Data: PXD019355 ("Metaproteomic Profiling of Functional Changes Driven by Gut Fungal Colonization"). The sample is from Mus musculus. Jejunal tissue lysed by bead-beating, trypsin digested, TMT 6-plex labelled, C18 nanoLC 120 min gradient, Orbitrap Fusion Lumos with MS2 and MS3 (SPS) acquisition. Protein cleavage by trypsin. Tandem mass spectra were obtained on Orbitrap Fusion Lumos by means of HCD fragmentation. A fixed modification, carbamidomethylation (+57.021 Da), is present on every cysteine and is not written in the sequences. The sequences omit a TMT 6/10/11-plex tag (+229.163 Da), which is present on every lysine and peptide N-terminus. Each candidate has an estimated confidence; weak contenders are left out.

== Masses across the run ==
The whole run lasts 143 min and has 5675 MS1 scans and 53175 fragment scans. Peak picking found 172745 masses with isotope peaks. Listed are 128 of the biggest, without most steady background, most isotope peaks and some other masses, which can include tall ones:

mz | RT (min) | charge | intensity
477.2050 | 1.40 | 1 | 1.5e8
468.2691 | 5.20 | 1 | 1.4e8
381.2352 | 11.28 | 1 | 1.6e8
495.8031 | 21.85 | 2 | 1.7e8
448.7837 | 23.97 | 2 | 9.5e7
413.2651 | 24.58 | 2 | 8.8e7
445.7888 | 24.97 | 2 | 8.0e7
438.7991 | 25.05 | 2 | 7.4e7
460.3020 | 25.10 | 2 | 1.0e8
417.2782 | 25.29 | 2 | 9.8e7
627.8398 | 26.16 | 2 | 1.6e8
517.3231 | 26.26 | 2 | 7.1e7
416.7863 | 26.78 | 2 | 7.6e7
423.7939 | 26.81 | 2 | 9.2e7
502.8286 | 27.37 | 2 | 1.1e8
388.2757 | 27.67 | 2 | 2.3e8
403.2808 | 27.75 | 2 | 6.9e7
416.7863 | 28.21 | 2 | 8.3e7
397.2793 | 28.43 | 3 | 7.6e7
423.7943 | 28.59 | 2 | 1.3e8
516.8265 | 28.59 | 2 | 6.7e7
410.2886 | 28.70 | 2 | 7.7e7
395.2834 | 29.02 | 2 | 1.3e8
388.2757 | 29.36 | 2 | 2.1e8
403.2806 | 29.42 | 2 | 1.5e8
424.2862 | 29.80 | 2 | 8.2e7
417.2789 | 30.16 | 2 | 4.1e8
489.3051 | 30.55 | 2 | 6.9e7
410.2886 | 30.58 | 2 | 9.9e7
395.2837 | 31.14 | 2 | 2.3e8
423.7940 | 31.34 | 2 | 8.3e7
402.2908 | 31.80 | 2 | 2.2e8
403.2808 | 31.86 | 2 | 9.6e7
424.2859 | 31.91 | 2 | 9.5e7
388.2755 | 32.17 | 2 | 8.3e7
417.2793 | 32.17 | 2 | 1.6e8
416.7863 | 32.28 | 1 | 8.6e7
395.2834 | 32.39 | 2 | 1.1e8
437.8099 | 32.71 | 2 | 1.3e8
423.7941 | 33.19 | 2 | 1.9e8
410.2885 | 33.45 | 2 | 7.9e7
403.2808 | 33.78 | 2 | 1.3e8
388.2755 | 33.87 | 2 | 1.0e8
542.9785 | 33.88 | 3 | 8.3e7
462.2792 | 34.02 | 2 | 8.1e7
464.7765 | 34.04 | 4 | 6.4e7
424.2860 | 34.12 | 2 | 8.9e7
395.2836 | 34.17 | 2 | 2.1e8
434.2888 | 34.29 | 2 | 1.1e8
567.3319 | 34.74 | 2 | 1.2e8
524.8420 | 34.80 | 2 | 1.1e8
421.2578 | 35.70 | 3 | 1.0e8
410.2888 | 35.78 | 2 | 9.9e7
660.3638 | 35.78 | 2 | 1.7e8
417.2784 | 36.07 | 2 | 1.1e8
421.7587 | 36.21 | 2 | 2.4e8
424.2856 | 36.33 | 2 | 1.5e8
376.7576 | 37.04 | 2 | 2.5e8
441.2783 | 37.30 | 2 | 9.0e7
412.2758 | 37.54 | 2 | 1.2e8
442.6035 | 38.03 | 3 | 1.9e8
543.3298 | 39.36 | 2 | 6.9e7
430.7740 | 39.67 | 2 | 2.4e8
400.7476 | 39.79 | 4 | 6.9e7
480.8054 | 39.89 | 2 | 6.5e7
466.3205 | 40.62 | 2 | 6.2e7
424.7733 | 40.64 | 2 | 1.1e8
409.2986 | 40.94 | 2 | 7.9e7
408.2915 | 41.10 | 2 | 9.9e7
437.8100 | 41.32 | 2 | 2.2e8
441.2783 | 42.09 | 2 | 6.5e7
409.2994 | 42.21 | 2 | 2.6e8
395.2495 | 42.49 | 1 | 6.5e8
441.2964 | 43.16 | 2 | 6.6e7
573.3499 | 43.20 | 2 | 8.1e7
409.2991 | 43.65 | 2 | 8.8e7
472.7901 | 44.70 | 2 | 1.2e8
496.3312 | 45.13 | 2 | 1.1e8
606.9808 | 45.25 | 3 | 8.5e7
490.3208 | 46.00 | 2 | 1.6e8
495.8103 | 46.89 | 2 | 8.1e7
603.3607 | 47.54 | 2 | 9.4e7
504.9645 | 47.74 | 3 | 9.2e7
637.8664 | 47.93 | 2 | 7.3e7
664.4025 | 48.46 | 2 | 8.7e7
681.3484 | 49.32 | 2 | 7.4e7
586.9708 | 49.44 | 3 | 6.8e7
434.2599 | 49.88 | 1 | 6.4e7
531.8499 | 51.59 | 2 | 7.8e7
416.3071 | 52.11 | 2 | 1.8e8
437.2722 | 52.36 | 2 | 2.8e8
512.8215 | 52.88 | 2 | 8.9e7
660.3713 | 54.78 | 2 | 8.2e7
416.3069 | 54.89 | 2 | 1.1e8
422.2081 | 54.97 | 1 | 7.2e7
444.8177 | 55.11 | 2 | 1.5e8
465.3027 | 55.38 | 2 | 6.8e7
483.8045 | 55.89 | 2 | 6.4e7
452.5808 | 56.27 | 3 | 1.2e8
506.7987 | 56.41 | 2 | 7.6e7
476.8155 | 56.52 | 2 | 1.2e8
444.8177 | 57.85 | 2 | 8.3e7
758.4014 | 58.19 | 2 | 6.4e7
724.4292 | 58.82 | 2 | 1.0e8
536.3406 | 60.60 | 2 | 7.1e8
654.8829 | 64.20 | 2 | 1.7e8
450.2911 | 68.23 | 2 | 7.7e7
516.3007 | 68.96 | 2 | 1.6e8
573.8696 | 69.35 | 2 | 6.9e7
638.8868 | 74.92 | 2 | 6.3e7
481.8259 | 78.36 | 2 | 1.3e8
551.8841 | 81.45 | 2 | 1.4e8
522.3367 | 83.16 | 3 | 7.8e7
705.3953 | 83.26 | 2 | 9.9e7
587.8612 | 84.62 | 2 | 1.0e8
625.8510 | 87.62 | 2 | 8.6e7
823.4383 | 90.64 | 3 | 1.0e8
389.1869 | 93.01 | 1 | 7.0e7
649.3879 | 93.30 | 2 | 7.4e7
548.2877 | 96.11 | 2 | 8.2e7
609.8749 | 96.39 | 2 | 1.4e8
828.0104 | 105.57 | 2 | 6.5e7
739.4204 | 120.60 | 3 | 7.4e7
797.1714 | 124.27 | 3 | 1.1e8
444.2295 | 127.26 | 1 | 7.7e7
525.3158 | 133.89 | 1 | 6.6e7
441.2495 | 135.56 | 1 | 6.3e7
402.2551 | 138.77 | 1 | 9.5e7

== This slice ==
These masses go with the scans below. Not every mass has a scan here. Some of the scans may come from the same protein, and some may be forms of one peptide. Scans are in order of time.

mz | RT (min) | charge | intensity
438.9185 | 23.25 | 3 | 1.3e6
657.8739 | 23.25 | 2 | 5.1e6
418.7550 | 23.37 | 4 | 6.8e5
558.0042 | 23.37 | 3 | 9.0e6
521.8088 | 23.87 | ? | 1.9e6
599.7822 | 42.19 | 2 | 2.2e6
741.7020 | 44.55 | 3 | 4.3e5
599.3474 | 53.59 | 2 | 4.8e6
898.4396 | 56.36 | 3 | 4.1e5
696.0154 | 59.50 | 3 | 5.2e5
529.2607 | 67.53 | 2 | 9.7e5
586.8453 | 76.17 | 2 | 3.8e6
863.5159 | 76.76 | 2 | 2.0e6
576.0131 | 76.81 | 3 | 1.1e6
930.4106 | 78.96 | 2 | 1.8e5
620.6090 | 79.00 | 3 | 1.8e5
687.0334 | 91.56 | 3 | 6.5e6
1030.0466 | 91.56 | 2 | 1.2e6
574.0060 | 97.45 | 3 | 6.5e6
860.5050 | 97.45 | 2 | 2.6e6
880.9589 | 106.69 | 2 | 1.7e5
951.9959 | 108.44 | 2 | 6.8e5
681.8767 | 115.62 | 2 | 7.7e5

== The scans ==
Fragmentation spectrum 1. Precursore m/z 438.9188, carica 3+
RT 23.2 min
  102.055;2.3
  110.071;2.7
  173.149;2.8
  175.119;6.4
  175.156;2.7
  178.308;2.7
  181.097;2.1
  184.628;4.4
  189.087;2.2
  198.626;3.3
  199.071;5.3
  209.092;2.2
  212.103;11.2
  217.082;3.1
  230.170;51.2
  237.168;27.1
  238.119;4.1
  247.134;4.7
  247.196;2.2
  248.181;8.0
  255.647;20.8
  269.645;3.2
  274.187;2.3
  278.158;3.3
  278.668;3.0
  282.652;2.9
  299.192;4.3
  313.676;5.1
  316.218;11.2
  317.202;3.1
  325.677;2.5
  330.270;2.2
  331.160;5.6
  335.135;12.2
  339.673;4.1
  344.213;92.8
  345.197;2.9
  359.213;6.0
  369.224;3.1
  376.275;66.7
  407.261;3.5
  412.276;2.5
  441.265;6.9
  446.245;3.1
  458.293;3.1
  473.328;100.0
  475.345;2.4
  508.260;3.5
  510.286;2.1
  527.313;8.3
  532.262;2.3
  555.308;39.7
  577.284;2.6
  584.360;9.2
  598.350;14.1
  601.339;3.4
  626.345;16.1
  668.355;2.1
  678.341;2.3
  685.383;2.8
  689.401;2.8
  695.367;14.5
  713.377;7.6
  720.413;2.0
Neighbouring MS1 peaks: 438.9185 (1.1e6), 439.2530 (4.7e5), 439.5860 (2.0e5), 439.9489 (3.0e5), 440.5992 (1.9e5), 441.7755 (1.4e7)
Top hit: NPNASEPK (prob. 0.99)
Source protein: Sodium/potassium-transporting ATPase subunit alpha-1 (Atp1a1, Q8VDN2)
Fragment ions: y2 473.328; b1 344.213; y1 376.275; whole tag 230.170; b3 555.308; y2 2+ 237.168; b4 626.345; b5-H2O 695.367; a4 598.350; a1 316.218; int PN 212.103; y3-H2O 584.360; a3 527.313; b5 713.377; b2 441.265; int SE-H2O 199.071; int SE 217.082; a5 685.383; y4 689.401; imm. E 102.055; int SE-CO 189.087

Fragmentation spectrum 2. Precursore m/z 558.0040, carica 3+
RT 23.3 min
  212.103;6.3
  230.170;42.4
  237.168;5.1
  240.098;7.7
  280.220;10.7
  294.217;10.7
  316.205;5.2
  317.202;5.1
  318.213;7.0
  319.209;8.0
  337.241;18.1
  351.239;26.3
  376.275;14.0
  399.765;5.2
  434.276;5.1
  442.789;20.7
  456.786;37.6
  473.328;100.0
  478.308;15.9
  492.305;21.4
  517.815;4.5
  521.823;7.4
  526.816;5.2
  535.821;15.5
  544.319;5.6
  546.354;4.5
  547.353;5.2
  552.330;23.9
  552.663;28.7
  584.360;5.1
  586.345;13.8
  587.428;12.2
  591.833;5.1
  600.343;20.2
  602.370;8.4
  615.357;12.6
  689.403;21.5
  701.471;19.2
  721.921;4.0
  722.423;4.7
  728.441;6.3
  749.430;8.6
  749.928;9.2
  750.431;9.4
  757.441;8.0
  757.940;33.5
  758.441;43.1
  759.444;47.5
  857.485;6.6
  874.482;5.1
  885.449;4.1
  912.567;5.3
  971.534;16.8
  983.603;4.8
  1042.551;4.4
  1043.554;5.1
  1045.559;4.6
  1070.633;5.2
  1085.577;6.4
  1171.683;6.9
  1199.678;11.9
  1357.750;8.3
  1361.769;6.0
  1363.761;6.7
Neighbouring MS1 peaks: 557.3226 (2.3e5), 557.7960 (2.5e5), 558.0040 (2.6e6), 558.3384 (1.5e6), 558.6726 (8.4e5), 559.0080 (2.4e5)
Compared with scan 1, the neutral mass is about 357.26 Da heavier. The peaks in common include that scan's y1, y2, y2 2+ and y4. Shifted by that mass: that scan's b1 to 701.471 (b2 here), b3 to 912.567 (b4 here), b4 to 983.603 (b5 here), b5 to 1070.633 (b6 here).
Top hit: KNPNASEPK (prob. 0.99)
Source protein: Sodium/potassium-transporting ATPase subunit alpha-1 (Atp1a1, Q8VDN2)
Fragment ions: y2 473.328; whole tag 230.170; b4 2+ 456.786; p-NH3 3+ iso1 552.663; b2 2+ 351.239; p-NH3 3+ 552.330; y4 689.403; b5 2+ 492.305; b7 2+ 600.343; b2 701.471; y7 971.534; b6 2+ 535.821; y1 376.275; b1 587.428; b7 1199.678; b1 2+ 294.217; y3 602.370; a7 1171.683; y8 1085.577; int NP 212.103; b4 912.567; b6-H2O 2+ 526.816; b3 2+ 399.765; b6 1070.633; y2 2+ 237.168; y6 874.482; b7-NH3 2+ 591.833; y3-H2O 584.360; b5 983.603

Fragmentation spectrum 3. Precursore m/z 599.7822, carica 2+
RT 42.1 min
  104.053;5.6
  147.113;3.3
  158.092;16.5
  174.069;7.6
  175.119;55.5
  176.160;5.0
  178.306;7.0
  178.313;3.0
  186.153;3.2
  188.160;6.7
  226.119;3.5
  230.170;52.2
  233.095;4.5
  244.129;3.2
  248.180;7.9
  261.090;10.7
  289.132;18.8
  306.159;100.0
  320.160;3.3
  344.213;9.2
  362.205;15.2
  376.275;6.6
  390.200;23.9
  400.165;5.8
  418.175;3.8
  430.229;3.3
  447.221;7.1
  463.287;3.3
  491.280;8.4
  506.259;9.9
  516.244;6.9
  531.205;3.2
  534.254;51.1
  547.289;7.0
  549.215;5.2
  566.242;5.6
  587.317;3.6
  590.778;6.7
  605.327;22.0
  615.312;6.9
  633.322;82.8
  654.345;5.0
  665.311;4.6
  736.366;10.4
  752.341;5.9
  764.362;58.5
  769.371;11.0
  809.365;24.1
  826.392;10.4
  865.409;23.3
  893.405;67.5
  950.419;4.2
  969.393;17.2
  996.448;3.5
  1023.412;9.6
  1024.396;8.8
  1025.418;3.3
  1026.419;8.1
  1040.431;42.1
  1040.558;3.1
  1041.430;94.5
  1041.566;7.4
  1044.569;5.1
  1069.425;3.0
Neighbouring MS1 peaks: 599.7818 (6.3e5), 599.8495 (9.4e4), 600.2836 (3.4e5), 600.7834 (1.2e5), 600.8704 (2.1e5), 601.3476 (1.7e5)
Top hit: CGSVMEMR (prob. 0.99)
Source protein: Sodium/potassium-transporting ATPase subunit alpha-1 (Atp1a1, Q8VDN2)
Fragment ions: y2 306.159; b4 633.322; b6 893.405; b5 764.362; y1 175.119; whole tag 230.170; b3 534.254; y7 809.365; b1 390.200; a6 865.409; a4 605.327; y2-NH3 289.132; y1-NH3 158.092; a1 362.205; int ME 261.090; a5 736.366; a3 506.259; b2 447.221; b3-H2O 516.244; b4-H2O 615.312; p-H2O 2+ 590.778; y6 752.341; y4 566.242; imm. M 104.053; y4-NH3 549.215; y5 665.311; int ME-CO 233.095; y3-NH3 418.175; int GSV-H2O 226.119; int GSV 244.129

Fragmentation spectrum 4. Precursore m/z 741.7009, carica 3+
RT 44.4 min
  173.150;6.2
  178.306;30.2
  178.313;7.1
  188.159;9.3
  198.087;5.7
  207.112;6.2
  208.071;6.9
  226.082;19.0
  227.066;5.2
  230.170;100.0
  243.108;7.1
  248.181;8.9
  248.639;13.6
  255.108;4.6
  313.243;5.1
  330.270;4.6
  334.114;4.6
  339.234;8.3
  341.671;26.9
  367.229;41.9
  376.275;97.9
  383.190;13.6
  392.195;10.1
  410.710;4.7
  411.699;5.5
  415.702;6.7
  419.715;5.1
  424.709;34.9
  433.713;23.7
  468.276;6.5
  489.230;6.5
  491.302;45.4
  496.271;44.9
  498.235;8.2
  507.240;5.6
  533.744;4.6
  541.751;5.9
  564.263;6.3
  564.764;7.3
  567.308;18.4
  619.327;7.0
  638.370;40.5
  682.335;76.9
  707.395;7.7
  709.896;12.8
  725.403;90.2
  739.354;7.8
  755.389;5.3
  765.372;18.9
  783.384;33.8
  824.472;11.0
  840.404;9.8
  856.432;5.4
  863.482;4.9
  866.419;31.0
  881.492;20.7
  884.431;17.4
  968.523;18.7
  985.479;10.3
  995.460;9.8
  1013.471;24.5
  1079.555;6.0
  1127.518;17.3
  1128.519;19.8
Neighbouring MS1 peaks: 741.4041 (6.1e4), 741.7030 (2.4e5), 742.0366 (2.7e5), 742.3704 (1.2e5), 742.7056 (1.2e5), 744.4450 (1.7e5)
Top hit: HEADTTENQSGVSFDK (prob. 0.99)
Source protein: Sodium/potassium-transporting ATPase subunit alpha-1 (Atp1a1, Q8VDN2)
Fragment ions: whole tag 230.170; y1 376.275; y4 725.403; b4 682.335; y2 491.302; b2 496.271; b1 367.229; y3 638.370; b5 783.384; b6-H2O 866.419; b4 2+ 341.671; b7 1013.471; b6-H2O 2+ 433.713; y6 881.492; b8 iso1 1128.519; b5-H2O 765.372; y7 968.523; b3 567.308; b6 884.431; b8 1127.518; b2 2+ 248.639; b5-H2O 2+ 383.190; y5 824.472; a7 985.479; b5 2+ 392.195; b7-H2O 995.460; a1 339.234; b7-H2O 2+ 498.235; y4-H2O 707.395; b8 2+ iso1 564.764; int NQ 243.108; a2 468.276; b8 2+ 564.263; y8-NH3 1079.555; b7 2+ 507.240; a6 856.432; a5 755.389; y6-H2O 863.482

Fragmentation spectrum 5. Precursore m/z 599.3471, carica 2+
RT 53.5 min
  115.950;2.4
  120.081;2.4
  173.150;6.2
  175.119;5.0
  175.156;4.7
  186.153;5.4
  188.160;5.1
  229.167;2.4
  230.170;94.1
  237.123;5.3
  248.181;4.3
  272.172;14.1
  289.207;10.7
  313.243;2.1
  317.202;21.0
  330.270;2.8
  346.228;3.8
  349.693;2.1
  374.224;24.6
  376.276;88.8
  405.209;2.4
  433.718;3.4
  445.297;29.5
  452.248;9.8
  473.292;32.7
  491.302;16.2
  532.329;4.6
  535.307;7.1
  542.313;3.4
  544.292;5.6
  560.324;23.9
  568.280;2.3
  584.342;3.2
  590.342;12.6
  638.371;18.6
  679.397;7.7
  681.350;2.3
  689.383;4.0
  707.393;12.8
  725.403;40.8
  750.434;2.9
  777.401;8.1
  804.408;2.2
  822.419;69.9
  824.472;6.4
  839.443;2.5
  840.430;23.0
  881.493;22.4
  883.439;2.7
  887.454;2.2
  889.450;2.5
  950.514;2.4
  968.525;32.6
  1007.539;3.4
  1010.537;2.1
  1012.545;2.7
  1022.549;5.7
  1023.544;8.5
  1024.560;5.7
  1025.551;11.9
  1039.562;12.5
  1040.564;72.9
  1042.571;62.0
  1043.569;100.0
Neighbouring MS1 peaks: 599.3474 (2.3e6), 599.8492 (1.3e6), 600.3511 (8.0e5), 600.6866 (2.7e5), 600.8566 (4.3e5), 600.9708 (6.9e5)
Relative to scan 4, the neutral mass is about 1025.40 Da lighter. The peaks in common include that scan's y1, y2, y3, y4, y5 and y6.
Top hit: SGVSFDK (prob. 0.99)
Source protein: Sodium/potassium-transporting ATPase subunit alpha-1 (Atp1a1, Q8VDN2)
Fragment ions: whole tag 230.170; y1 376.276; b6 822.419; y4 725.403; b3 473.292; a3 445.297; b2 374.224; b4 560.324; y6 881.493; b1 317.202; y3 638.371; y2 491.302; b5 707.393; p-H2O 2+ 590.342; a1 289.207; a5 679.397; y5 824.472; a4 532.329; b5-H2O 689.383; a2 346.228; b4-H2O 542.313; imm. F 120.081; b6-H2O 804.408

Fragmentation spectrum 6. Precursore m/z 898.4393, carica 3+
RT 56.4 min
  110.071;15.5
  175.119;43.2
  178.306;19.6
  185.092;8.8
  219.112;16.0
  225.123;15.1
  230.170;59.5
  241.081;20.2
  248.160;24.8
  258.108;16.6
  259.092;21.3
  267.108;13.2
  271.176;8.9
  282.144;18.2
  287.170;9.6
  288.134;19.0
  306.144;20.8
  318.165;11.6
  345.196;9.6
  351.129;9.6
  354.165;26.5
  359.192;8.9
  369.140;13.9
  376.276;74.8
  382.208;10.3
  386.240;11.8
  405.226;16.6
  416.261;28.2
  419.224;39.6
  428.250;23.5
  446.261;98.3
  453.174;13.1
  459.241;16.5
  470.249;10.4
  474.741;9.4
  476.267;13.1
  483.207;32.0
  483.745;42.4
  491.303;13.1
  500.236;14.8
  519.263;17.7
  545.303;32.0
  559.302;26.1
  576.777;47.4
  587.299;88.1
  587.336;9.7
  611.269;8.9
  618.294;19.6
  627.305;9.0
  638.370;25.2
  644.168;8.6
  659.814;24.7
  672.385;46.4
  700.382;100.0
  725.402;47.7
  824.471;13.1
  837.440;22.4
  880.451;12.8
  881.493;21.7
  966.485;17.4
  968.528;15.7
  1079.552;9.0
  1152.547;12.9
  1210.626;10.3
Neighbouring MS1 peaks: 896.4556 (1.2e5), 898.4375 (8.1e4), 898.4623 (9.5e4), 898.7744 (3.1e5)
Relative to scan 4, this peptide measures about 470.22 Da heavier. Shared peaks include scan 4's y1, y2, y3, y4, y5, y6 and y7. Moved by the same mass, divided by the ion's charge: scan 4's b1 to 837.440 (b5 here), b2 to 966.485 (b6 here), b2 2+ to 483.745 (b6 2+ here), b4 to 1152.547 (b8 here), b4 2+ to 576.777 (b8 2+ here).
Top hit: DNQIHEADTTENQSGVSFDK (prob. 0.99)
Source protein: Sodium/potassium-transporting ATPase subunit alpha-1 (Atp1a1, Q8VDN2)
Fragment ions: b4 700.382; b3 587.299; y1 376.276; whole tag 230.170; y4 725.402; b8 2+ 576.777; a4 672.385; b6 2+ 483.745; b5 2+ 419.224; a3 559.302; y3 638.370; b5 837.440; y6 881.493; b9-H2O 2+ 618.294; b7 2+ 519.263; b6 966.485; b2 459.241; y7 968.528; imm. H 110.071; int HE 267.108; y2 491.303; int HEAD 453.174; y5 824.471; b8 1152.547; y9 1210.626; b1 345.196; b6-H2O 2+ 474.741; y8-NH3 1079.552; b9 2+ 627.305

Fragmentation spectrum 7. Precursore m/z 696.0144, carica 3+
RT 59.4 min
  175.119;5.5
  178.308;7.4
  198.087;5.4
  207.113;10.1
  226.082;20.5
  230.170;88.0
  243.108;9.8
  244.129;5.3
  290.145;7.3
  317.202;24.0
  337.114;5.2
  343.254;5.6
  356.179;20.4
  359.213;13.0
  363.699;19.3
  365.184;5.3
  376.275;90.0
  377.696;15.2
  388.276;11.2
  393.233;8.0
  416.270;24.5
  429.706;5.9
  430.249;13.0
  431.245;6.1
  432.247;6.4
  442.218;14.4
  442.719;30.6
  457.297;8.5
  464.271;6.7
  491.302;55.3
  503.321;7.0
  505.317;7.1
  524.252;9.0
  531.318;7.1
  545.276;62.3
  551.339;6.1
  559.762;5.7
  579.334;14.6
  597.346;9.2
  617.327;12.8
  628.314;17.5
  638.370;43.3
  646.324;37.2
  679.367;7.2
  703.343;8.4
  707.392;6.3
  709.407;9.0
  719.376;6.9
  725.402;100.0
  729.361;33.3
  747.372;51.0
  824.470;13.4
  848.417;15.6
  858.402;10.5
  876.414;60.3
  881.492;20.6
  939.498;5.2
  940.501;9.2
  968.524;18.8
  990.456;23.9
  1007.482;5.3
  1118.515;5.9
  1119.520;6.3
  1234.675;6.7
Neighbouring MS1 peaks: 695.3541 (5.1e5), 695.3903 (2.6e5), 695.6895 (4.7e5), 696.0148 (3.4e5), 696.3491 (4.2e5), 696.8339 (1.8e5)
Against scan 4, the neutral mass is about 137.06 Da lighter. Recurring here: that scan's y1, y2, y3, y4, y5, y6 and y7. Moved by the same mass: that scan's b2 to 359.213 (b1 here), b3 to 430.249 (b2 here), b4 to 545.276 (b3 here), b5 to 646.324 (b4 here), b6 to 747.372 (b5 here).
Top hit: EADTTENQSGVSFDK (prob. 0.99)
Source protein: Sodium/potassium-transporting ATPase subunit alpha-1 (Atp1a1, Q8VDN2)
Fragment ions: y4 725.402; y1 376.275; whole tag 230.170; b3 545.276; b6 876.414; y2 491.302; b5 747.372; y3 638.370; b4 646.324; b5-H2O 729.361; b7 990.456; y6 881.492; y7 968.524; b4-H2O 628.314; a6 848.417; y5 824.470; b1 359.213; b2 430.249; b6-H2O 858.402; int NQ 243.108; a5 719.376; y6-H2O 2+ 432.247; y4-H2O 707.392; b8 iso1 1119.520; b8 1118.515; int SGV 244.129

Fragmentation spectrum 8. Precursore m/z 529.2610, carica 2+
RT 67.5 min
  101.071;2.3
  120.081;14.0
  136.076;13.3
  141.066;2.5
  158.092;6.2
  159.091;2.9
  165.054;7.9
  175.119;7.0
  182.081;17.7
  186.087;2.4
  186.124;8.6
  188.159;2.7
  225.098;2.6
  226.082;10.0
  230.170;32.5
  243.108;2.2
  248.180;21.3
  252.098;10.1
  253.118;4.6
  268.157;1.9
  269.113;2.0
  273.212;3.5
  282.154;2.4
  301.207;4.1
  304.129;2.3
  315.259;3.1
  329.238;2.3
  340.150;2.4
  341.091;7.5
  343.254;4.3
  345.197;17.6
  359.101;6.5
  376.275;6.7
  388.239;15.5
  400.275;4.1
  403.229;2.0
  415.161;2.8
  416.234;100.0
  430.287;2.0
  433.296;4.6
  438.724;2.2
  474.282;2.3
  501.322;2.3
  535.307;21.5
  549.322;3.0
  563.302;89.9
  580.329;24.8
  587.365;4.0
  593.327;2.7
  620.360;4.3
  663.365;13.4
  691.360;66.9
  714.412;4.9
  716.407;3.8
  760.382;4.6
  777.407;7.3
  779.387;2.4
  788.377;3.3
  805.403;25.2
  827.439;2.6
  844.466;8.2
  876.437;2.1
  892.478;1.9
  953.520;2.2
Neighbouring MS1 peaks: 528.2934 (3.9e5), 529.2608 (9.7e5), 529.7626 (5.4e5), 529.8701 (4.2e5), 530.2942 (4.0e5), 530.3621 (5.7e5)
Top hit: DAFQNAY (prob. 0.98)
Source protein: Sodium/potassium-transporting ATPase subunit alpha-1 (Atp1a1, Q8VDN2) (or a close relative)
Fragment ions: b2 416.234; b3 563.302; b4 691.360; whole tag 230.170; b5 805.403; a3 535.307; y1 182.081; b1 345.197; a2 388.239; imm. F 120.081; a4 663.365; imm. Y 136.076; a5 777.407; int NA-CO 158.092; y2 253.118; b5-NH3 788.377; int NA 186.087; imm. Q 101.071; int QN 243.108; b6 876.437

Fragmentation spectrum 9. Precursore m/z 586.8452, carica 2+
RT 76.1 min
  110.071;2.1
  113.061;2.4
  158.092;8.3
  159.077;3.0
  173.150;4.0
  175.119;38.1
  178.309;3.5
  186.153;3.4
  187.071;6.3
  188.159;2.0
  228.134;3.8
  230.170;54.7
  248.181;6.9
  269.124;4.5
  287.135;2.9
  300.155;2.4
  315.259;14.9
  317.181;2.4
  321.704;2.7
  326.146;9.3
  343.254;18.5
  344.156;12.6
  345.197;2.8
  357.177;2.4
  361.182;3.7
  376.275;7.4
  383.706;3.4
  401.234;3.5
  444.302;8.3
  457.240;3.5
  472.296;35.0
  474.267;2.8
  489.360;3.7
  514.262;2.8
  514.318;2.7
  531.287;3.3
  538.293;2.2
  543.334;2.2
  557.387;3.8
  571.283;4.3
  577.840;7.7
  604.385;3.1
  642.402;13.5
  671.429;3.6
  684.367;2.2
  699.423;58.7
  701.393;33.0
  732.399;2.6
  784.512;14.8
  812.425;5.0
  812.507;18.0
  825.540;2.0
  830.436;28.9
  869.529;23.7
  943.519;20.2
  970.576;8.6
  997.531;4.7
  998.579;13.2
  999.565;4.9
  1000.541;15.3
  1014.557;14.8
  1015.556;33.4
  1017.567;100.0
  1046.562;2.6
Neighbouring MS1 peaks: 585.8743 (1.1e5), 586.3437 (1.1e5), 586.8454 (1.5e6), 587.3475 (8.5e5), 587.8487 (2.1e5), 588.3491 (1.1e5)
Top hit: LELGGLGER (prob. 0.50); alternatively IELGGLGER (prob. 0.50)
The sequence fits with Ile and with Leu.
Source protein: Sodium/potassium-transporting ATPase subunit alpha-1 (Atp1a1, Q8VDN2) (or a close relative)
Fragment ions for the leading candidate: b5 699.423; whole tag 230.170; y1 175.119; b2 472.296; y7 701.393; y8 830.436; b7 869.529; b1 343.254; b6 812.507; a1 315.259; a6 784.512; b4 642.402; b8 998.579; y3-NH3 344.156; a8 970.576; a2 444.302; y1-NH3 158.092; p-H2O 2+ 577.840; int GE 187.071; y8-H2O 812.425; y6-NH3 571.283; a3 557.387; int LGG 228.134; y3 361.182; a5 671.429; y4-NH3 457.240; y5 531.287; int GE-CO 159.077; y2-NH3 287.135; y4 474.267; y5-NH3 514.262; int ELG 300.155; int ELGG 357.177; y7-NH3 684.367

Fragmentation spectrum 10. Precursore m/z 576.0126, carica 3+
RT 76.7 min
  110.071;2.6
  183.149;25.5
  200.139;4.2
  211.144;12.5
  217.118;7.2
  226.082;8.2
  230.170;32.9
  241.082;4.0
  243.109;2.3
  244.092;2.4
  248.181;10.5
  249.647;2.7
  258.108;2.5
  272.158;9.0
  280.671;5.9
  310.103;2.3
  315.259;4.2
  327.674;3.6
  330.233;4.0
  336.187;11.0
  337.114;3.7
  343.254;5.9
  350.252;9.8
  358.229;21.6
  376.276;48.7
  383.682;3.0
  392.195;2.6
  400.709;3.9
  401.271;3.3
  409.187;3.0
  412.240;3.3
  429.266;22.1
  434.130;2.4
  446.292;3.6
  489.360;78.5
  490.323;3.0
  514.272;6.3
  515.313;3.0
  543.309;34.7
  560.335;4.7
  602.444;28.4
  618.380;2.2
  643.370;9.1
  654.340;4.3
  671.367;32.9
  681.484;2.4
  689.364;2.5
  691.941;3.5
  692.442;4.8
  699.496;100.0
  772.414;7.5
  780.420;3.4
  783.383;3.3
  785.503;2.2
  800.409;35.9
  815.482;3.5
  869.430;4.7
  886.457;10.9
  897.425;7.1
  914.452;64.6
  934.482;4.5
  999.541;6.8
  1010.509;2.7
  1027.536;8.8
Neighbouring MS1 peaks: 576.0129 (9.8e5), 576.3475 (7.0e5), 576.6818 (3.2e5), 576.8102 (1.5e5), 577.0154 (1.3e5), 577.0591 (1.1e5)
Top hit: QANQENLPILK (prob. 0.99)
Source protein: Sodium/potassium-transporting ATPase subunit alpha-1 (Atp1a1, Q8VDN2)
Fragment ions: y4 699.496; y2 489.360; b6 914.452; y1 376.276; b5 800.409; b3 543.309; whole tag 230.170; b4 671.367; y3 602.444; int LP-CO 183.149; b2 429.266; b1 358.229; int LP 211.144; a6 886.457; y4 2+ 350.252; a4 643.370; b7 1027.536; int EN-H2O 226.082; a5 772.414; b6-NH3 897.425; a7 999.541; b4-NH3 654.340; a1 330.233; a2 401.271; b5-NH3 783.383; b2-NH3 412.240; a3 515.313; b7-NH3 1010.509; int QE 258.108; y4-H2O 681.484; int EN 244.092; int NQ 243.109

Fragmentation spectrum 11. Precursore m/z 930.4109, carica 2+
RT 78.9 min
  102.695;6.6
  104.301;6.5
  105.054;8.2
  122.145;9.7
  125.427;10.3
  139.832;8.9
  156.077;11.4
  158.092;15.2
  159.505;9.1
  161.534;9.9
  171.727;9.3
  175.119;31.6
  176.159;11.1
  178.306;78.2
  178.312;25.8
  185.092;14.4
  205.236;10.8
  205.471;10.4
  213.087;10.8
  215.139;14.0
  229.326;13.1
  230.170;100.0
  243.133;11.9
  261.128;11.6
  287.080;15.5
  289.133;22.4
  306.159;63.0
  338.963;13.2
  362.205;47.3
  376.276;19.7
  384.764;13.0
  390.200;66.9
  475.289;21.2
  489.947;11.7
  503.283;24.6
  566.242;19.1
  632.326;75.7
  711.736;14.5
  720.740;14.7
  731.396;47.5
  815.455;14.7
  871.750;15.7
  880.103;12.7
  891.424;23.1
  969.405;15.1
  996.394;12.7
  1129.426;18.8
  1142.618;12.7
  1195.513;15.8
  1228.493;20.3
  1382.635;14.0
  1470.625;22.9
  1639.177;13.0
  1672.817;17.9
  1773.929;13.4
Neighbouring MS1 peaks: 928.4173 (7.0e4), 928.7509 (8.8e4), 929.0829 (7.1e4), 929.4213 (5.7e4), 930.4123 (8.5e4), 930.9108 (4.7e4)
Relative to scan 3, the neutral mass is about 661.26 Da heavier. Recurring here: scan 3's b1, y1, y2 and y4. Moved by the same mass: scan 3's b3 to 1195.513 (b8 here), y7 to 1470.625 (y12 here).
Top hit: CIEVCCGSVMEMR (prob. 0.99)
Source protein: Sodium/potassium-transporting ATPase subunit alpha-1 (Atp1a1, Q8VDN2)
Fragment ions: whole tag 230.170; b3 632.326; b1 390.200; y2 306.159; b4 731.396; a1 362.205; y1 175.119; b2 503.283; b5 891.424; y12 1470.625; y2-NH3 289.133; a2 475.289; y10 1228.493; y4 566.242; y9 1129.426; b8 1195.513; y1-NH3 158.092; int IE-CO 215.139; int IE 243.133

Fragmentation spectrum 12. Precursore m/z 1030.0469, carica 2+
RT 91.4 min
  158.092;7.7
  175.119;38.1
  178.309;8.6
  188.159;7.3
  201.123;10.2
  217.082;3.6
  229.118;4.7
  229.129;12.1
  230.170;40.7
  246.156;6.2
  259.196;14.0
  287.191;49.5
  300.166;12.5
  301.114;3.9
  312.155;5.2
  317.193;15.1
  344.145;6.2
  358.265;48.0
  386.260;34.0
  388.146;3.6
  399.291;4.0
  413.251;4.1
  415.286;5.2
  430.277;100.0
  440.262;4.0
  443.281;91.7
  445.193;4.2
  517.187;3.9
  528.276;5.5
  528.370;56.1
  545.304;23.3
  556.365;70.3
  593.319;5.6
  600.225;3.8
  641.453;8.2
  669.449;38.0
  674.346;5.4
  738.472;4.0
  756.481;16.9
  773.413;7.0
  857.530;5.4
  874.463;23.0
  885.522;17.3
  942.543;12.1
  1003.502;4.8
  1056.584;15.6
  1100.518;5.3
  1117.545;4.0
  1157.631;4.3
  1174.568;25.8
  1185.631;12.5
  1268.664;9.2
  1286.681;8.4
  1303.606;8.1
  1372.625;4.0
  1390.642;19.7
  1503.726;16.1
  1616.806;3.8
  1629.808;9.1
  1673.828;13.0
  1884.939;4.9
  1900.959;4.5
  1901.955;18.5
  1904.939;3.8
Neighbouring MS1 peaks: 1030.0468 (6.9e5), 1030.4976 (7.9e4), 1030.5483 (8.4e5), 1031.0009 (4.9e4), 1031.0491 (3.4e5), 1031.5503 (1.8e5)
Top hit: GVGIISEGNETVEDIAAR (prob. 0.99)
Source protein: Sodium/potassium-transporting ATPase subunit alpha-1 (Atp1a1, Q8VDN2) (or a close relative)
Fragment ions: y4 430.277; b3 443.281; b4 556.365; a4 528.370; b1 287.191; a2 358.265; whole tag 230.170; y1 175.119; b5 669.449; b2 386.260; y11 1174.568; y5 545.304; y8 874.463; y13 1390.642; b7 885.522; b6 756.481; y14 1503.726; b9 1056.584; y3 317.193; a1 259.196; y16 1673.828; b10 1185.631; y3-NH3 300.166; b8 942.543; y2-NH3 229.129; int IS 201.123; b11-H2O 1268.664; b14 1629.808; b11 1286.681; a5 641.453; y12 1303.606; y1-NH3 158.092; y7 773.413; int VED 344.145; y2 246.156; y5-NH3 528.276; a7 857.530; y6 674.346; y10-NH3 1100.518; a3 415.286; y9 1003.502; int VE 229.118; a10 1157.631; int TVED 445.193; y4-NH3 413.251; b6-H2O 738.472; y13-H2O 1372.625; y10 1117.545; int EGN 301.114; y15 1616.806; int SEGN 388.146; int SE 217.082

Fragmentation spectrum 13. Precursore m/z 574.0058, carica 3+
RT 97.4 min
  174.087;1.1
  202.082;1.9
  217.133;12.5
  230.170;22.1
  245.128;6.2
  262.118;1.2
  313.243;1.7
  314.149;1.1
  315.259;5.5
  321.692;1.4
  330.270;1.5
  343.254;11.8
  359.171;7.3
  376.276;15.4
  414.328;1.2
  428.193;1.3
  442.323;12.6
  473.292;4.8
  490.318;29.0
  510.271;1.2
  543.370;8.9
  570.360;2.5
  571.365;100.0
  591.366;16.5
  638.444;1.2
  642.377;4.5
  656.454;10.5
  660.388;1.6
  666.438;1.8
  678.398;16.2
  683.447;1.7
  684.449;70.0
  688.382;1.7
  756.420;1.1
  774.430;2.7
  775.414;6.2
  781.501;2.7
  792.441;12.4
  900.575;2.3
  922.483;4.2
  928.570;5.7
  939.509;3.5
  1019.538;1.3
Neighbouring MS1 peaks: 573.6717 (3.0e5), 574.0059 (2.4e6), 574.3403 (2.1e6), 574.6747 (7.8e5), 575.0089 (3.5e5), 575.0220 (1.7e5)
Top hit: IVEIPFNSTNK (prob. 0.99)
Source protein: Sodium/potassium-transporting ATPase subunit alpha-1 (Atp1a1, Q8VDN2)
Fragment ions: b3 571.365; b4 684.449; y2 490.318; whole tag 230.170; y3 591.366; y4 678.398; y1 376.276; b2 442.323; int PF-CO 217.133; y5 792.441; b1 343.254; a4 656.454; a3 543.370; int PFN 359.171; int PF 245.128; y5-NH3 775.414; b6 928.570; a1 315.259; y2-NH3 473.292; y6-NH3 922.483; y6 939.509; y5-H2O 774.430; b5 781.501; a6 900.575; int NS 202.082; b4-H2O 666.438; y4-H2O 660.388; y7-NH3 1019.538; a2 414.328; int FN 262.118; y7-NH3 2+ 510.271; int NS-CO 174.087

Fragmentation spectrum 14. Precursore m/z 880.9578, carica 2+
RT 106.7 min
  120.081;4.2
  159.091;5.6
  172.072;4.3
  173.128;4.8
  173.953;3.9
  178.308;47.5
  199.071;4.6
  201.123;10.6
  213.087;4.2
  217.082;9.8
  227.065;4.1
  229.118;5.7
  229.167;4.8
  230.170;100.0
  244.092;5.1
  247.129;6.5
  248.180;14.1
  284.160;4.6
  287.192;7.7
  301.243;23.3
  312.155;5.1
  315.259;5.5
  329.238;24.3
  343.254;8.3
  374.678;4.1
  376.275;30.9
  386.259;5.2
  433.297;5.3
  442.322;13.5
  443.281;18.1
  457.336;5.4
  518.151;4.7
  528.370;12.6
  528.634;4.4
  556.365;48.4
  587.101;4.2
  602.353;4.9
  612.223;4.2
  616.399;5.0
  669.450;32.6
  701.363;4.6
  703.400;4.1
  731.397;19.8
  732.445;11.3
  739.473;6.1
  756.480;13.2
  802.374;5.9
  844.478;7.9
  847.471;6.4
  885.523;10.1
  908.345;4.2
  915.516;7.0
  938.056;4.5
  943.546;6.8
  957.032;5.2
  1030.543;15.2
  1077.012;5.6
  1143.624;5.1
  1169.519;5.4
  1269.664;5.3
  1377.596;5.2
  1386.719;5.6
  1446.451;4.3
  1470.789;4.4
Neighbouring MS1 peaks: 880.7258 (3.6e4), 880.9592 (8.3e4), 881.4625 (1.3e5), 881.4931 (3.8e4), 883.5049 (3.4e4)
Against scan 12, the neutral mass is about 298.18 Da lighter. Recurring here: scan 12's b1, b2, b3, b4, b5, b6 and b7. Moved by the same mass: scan 12's y5 to 247.129 (y2 here).
Top hit: GVGIISEGNETVEDI (prob. 0.99)
Source protein: Sodium/potassium-transporting ATPase subunit alpha-1 (Atp1a1, Q8VDN2) (or a close relative)
Fragment ions: whole tag 230.170; b4 556.365; b5 669.450; b3 443.281; b6 756.480; a4 528.370; b7 885.523; b1 287.192; y2 247.129; y2-H2O 229.118; b2 386.259

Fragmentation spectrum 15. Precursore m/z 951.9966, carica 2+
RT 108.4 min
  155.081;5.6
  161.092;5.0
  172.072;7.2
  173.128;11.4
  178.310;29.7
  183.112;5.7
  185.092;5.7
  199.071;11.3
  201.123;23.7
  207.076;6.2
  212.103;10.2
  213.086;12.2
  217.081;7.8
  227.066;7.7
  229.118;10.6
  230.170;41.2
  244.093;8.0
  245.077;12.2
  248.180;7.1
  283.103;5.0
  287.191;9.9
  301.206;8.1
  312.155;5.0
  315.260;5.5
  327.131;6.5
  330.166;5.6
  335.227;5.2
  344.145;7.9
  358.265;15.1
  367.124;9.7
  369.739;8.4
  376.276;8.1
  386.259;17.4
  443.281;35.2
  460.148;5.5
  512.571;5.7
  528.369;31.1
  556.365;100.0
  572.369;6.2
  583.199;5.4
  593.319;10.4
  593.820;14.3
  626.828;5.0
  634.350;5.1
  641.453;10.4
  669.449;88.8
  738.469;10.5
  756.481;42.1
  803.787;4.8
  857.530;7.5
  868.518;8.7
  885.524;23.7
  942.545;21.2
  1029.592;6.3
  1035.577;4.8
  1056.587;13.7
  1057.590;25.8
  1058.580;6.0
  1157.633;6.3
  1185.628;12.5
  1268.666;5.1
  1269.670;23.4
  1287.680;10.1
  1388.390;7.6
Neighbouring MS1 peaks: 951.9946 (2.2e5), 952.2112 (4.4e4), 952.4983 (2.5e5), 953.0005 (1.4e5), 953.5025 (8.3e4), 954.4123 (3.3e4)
Relative to scan 14, the neutral mass is about 142.08 Da heavier. Shared peaks include that scan's b1, b2, b3, b4, b5, b6 and b7.
Top hit: GVGIISEGNETVEDIAA (prob. 0.99)
Source protein: Sodium/potassium-transporting ATPase subunit alpha-1 (Atp1a1, Q8VDN2) (or a close relative)
Fragment ions: b4 556.365; b5 669.449; b6 756.481; whole tag 230.170; b3 443.281; a4 528.369; b7 885.524; int IS 201.123; b8 942.545; b2 386.259; a2 358.265; b9 1056.587; b10 1185.628; int ED 245.077; int IS-CO 173.128; int SE-H2O 199.071; int VE 229.118; b6-H2O 738.469; a5 641.453; b1 287.191; int NE 244.093; int VED 344.145; int SE 217.081; int ED-H2O 227.066; a7 857.530; int GN 172.072; a10 1157.633; int IS-H2O 183.112; int ISE 330.166; b11-H2O 1268.666; y2 161.092; int ISE-H2O 312.155

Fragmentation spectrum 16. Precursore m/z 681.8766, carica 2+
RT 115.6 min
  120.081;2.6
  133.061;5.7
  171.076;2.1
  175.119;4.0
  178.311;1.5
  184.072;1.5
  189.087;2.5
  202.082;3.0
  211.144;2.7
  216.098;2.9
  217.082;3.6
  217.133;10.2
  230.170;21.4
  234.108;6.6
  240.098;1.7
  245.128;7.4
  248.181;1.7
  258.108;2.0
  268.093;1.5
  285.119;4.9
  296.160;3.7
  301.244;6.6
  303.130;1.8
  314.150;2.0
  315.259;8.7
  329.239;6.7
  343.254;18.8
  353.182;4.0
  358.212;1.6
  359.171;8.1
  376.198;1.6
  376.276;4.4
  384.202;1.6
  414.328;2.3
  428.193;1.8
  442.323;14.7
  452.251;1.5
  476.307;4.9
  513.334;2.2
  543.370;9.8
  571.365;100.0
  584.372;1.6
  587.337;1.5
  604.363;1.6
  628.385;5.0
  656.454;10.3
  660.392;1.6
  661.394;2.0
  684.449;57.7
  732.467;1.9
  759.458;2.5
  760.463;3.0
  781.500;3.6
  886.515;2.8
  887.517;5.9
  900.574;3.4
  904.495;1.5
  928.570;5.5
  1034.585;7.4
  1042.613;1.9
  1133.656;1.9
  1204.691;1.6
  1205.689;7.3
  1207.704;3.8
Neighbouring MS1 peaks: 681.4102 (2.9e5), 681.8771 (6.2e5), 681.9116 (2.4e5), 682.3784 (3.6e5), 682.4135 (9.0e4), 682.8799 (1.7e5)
Relative to scan 13, this peptide measures about 357.26 Da lighter. Shared peaks include that scan's b1, b2, b3, b4, b5 and b6. Moved by the same mass: scan 13's y2 to 133.061 (y1 here), y3 to 234.108 (y2 here).
Top hit: IVEIPFNSTN (prob. 0.99)
Source protein: Sodium/potassium-transporting ATPase subunit alpha-1 (Atp1a1, Q8VDN2)
Fragment ions: b3 571.365; b4 684.449; whole tag 230.170; b1 343.254; b2 442.323; a4 656.454; int PF-CO 217.133; a3 543.370; a1 315.259; int PFN 359.171; int PF 245.128; y2 234.108; y1 133.061; b6 928.570; b5 781.500; y2-NH3 217.082; a6 900.574; int NS 202.082; y2-H2O 216.098; int IP 211.144; imm. F 120.081; int ST 189.087; a2 414.328; int ST-H2O 171.076; b7 1042.613; y3-H2O 303.130; int IPF 358.212; int NS-H2O 184.072

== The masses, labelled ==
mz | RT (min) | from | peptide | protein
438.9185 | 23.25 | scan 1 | NPNASEPK | Atp1a1
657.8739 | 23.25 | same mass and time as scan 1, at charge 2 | NPNASEPK | Atp1a1
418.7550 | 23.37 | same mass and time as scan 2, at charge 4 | KNPNASEPK | Atp1a1
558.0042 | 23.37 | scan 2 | KNPNASEPK | Atp1a1
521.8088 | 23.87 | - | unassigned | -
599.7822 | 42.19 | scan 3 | CGSVMEMR | Atp1a1
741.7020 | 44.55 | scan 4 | HEADTTENQSGVSFDK | Atp1a1
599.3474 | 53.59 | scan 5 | SGVSFDK | Atp1a1
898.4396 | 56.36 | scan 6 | DNQIHEADTTENQSGVSFDK | Atp1a1
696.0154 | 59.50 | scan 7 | EADTTENQSGVSFDK | Atp1a1
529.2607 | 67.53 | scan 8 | DAFQNAY | Atp1a1 (or a close relative)
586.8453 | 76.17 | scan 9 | LELGGLGER (I or L uncertain) | Atp1a1 (or a close relative)
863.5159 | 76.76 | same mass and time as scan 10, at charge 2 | QANQENLPILK | Atp1a1
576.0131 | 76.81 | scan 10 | QANQENLPILK | Atp1a1
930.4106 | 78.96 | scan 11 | CIEVCCGSVMEMR | Atp1a1
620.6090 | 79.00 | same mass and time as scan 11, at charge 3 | CIEVCCGSVMEMR | Atp1a1
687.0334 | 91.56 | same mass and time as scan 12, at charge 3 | GVGIISEGNETVEDIAAR | Atp1a1 (or a close relative)
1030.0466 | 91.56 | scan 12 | GVGIISEGNETVEDIAAR | Atp1a1 (or a close relative)
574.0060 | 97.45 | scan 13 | IVEIPFNSTNK | Atp1a1
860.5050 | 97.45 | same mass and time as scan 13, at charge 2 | IVEIPFNSTNK | Atp1a1
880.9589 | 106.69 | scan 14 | GVGIISEGNETVEDI | Atp1a1 (or a close relative)
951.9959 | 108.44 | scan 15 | GVGIISEGNETVEDIAA | Atp1a1 (or a close relative)
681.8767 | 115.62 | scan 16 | IVEIPFNSTN | Atp1a1

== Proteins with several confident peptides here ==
- Scans 1, 2, 3, 4, 5, 6, 7, 8, 9, 10, 11, 12, 13, 14, 15 and 16: 16 peptides of Sodium/potassium-transporting ATPase subunit alpha-1 (Atp1a1, Q8VDN2). These scans cover residues 394-413, 434-444, 459-471, 477-487, 494-502, 536-551 and 630-647 of its 1023 residues. 5 of the peptides could also come from a close relative.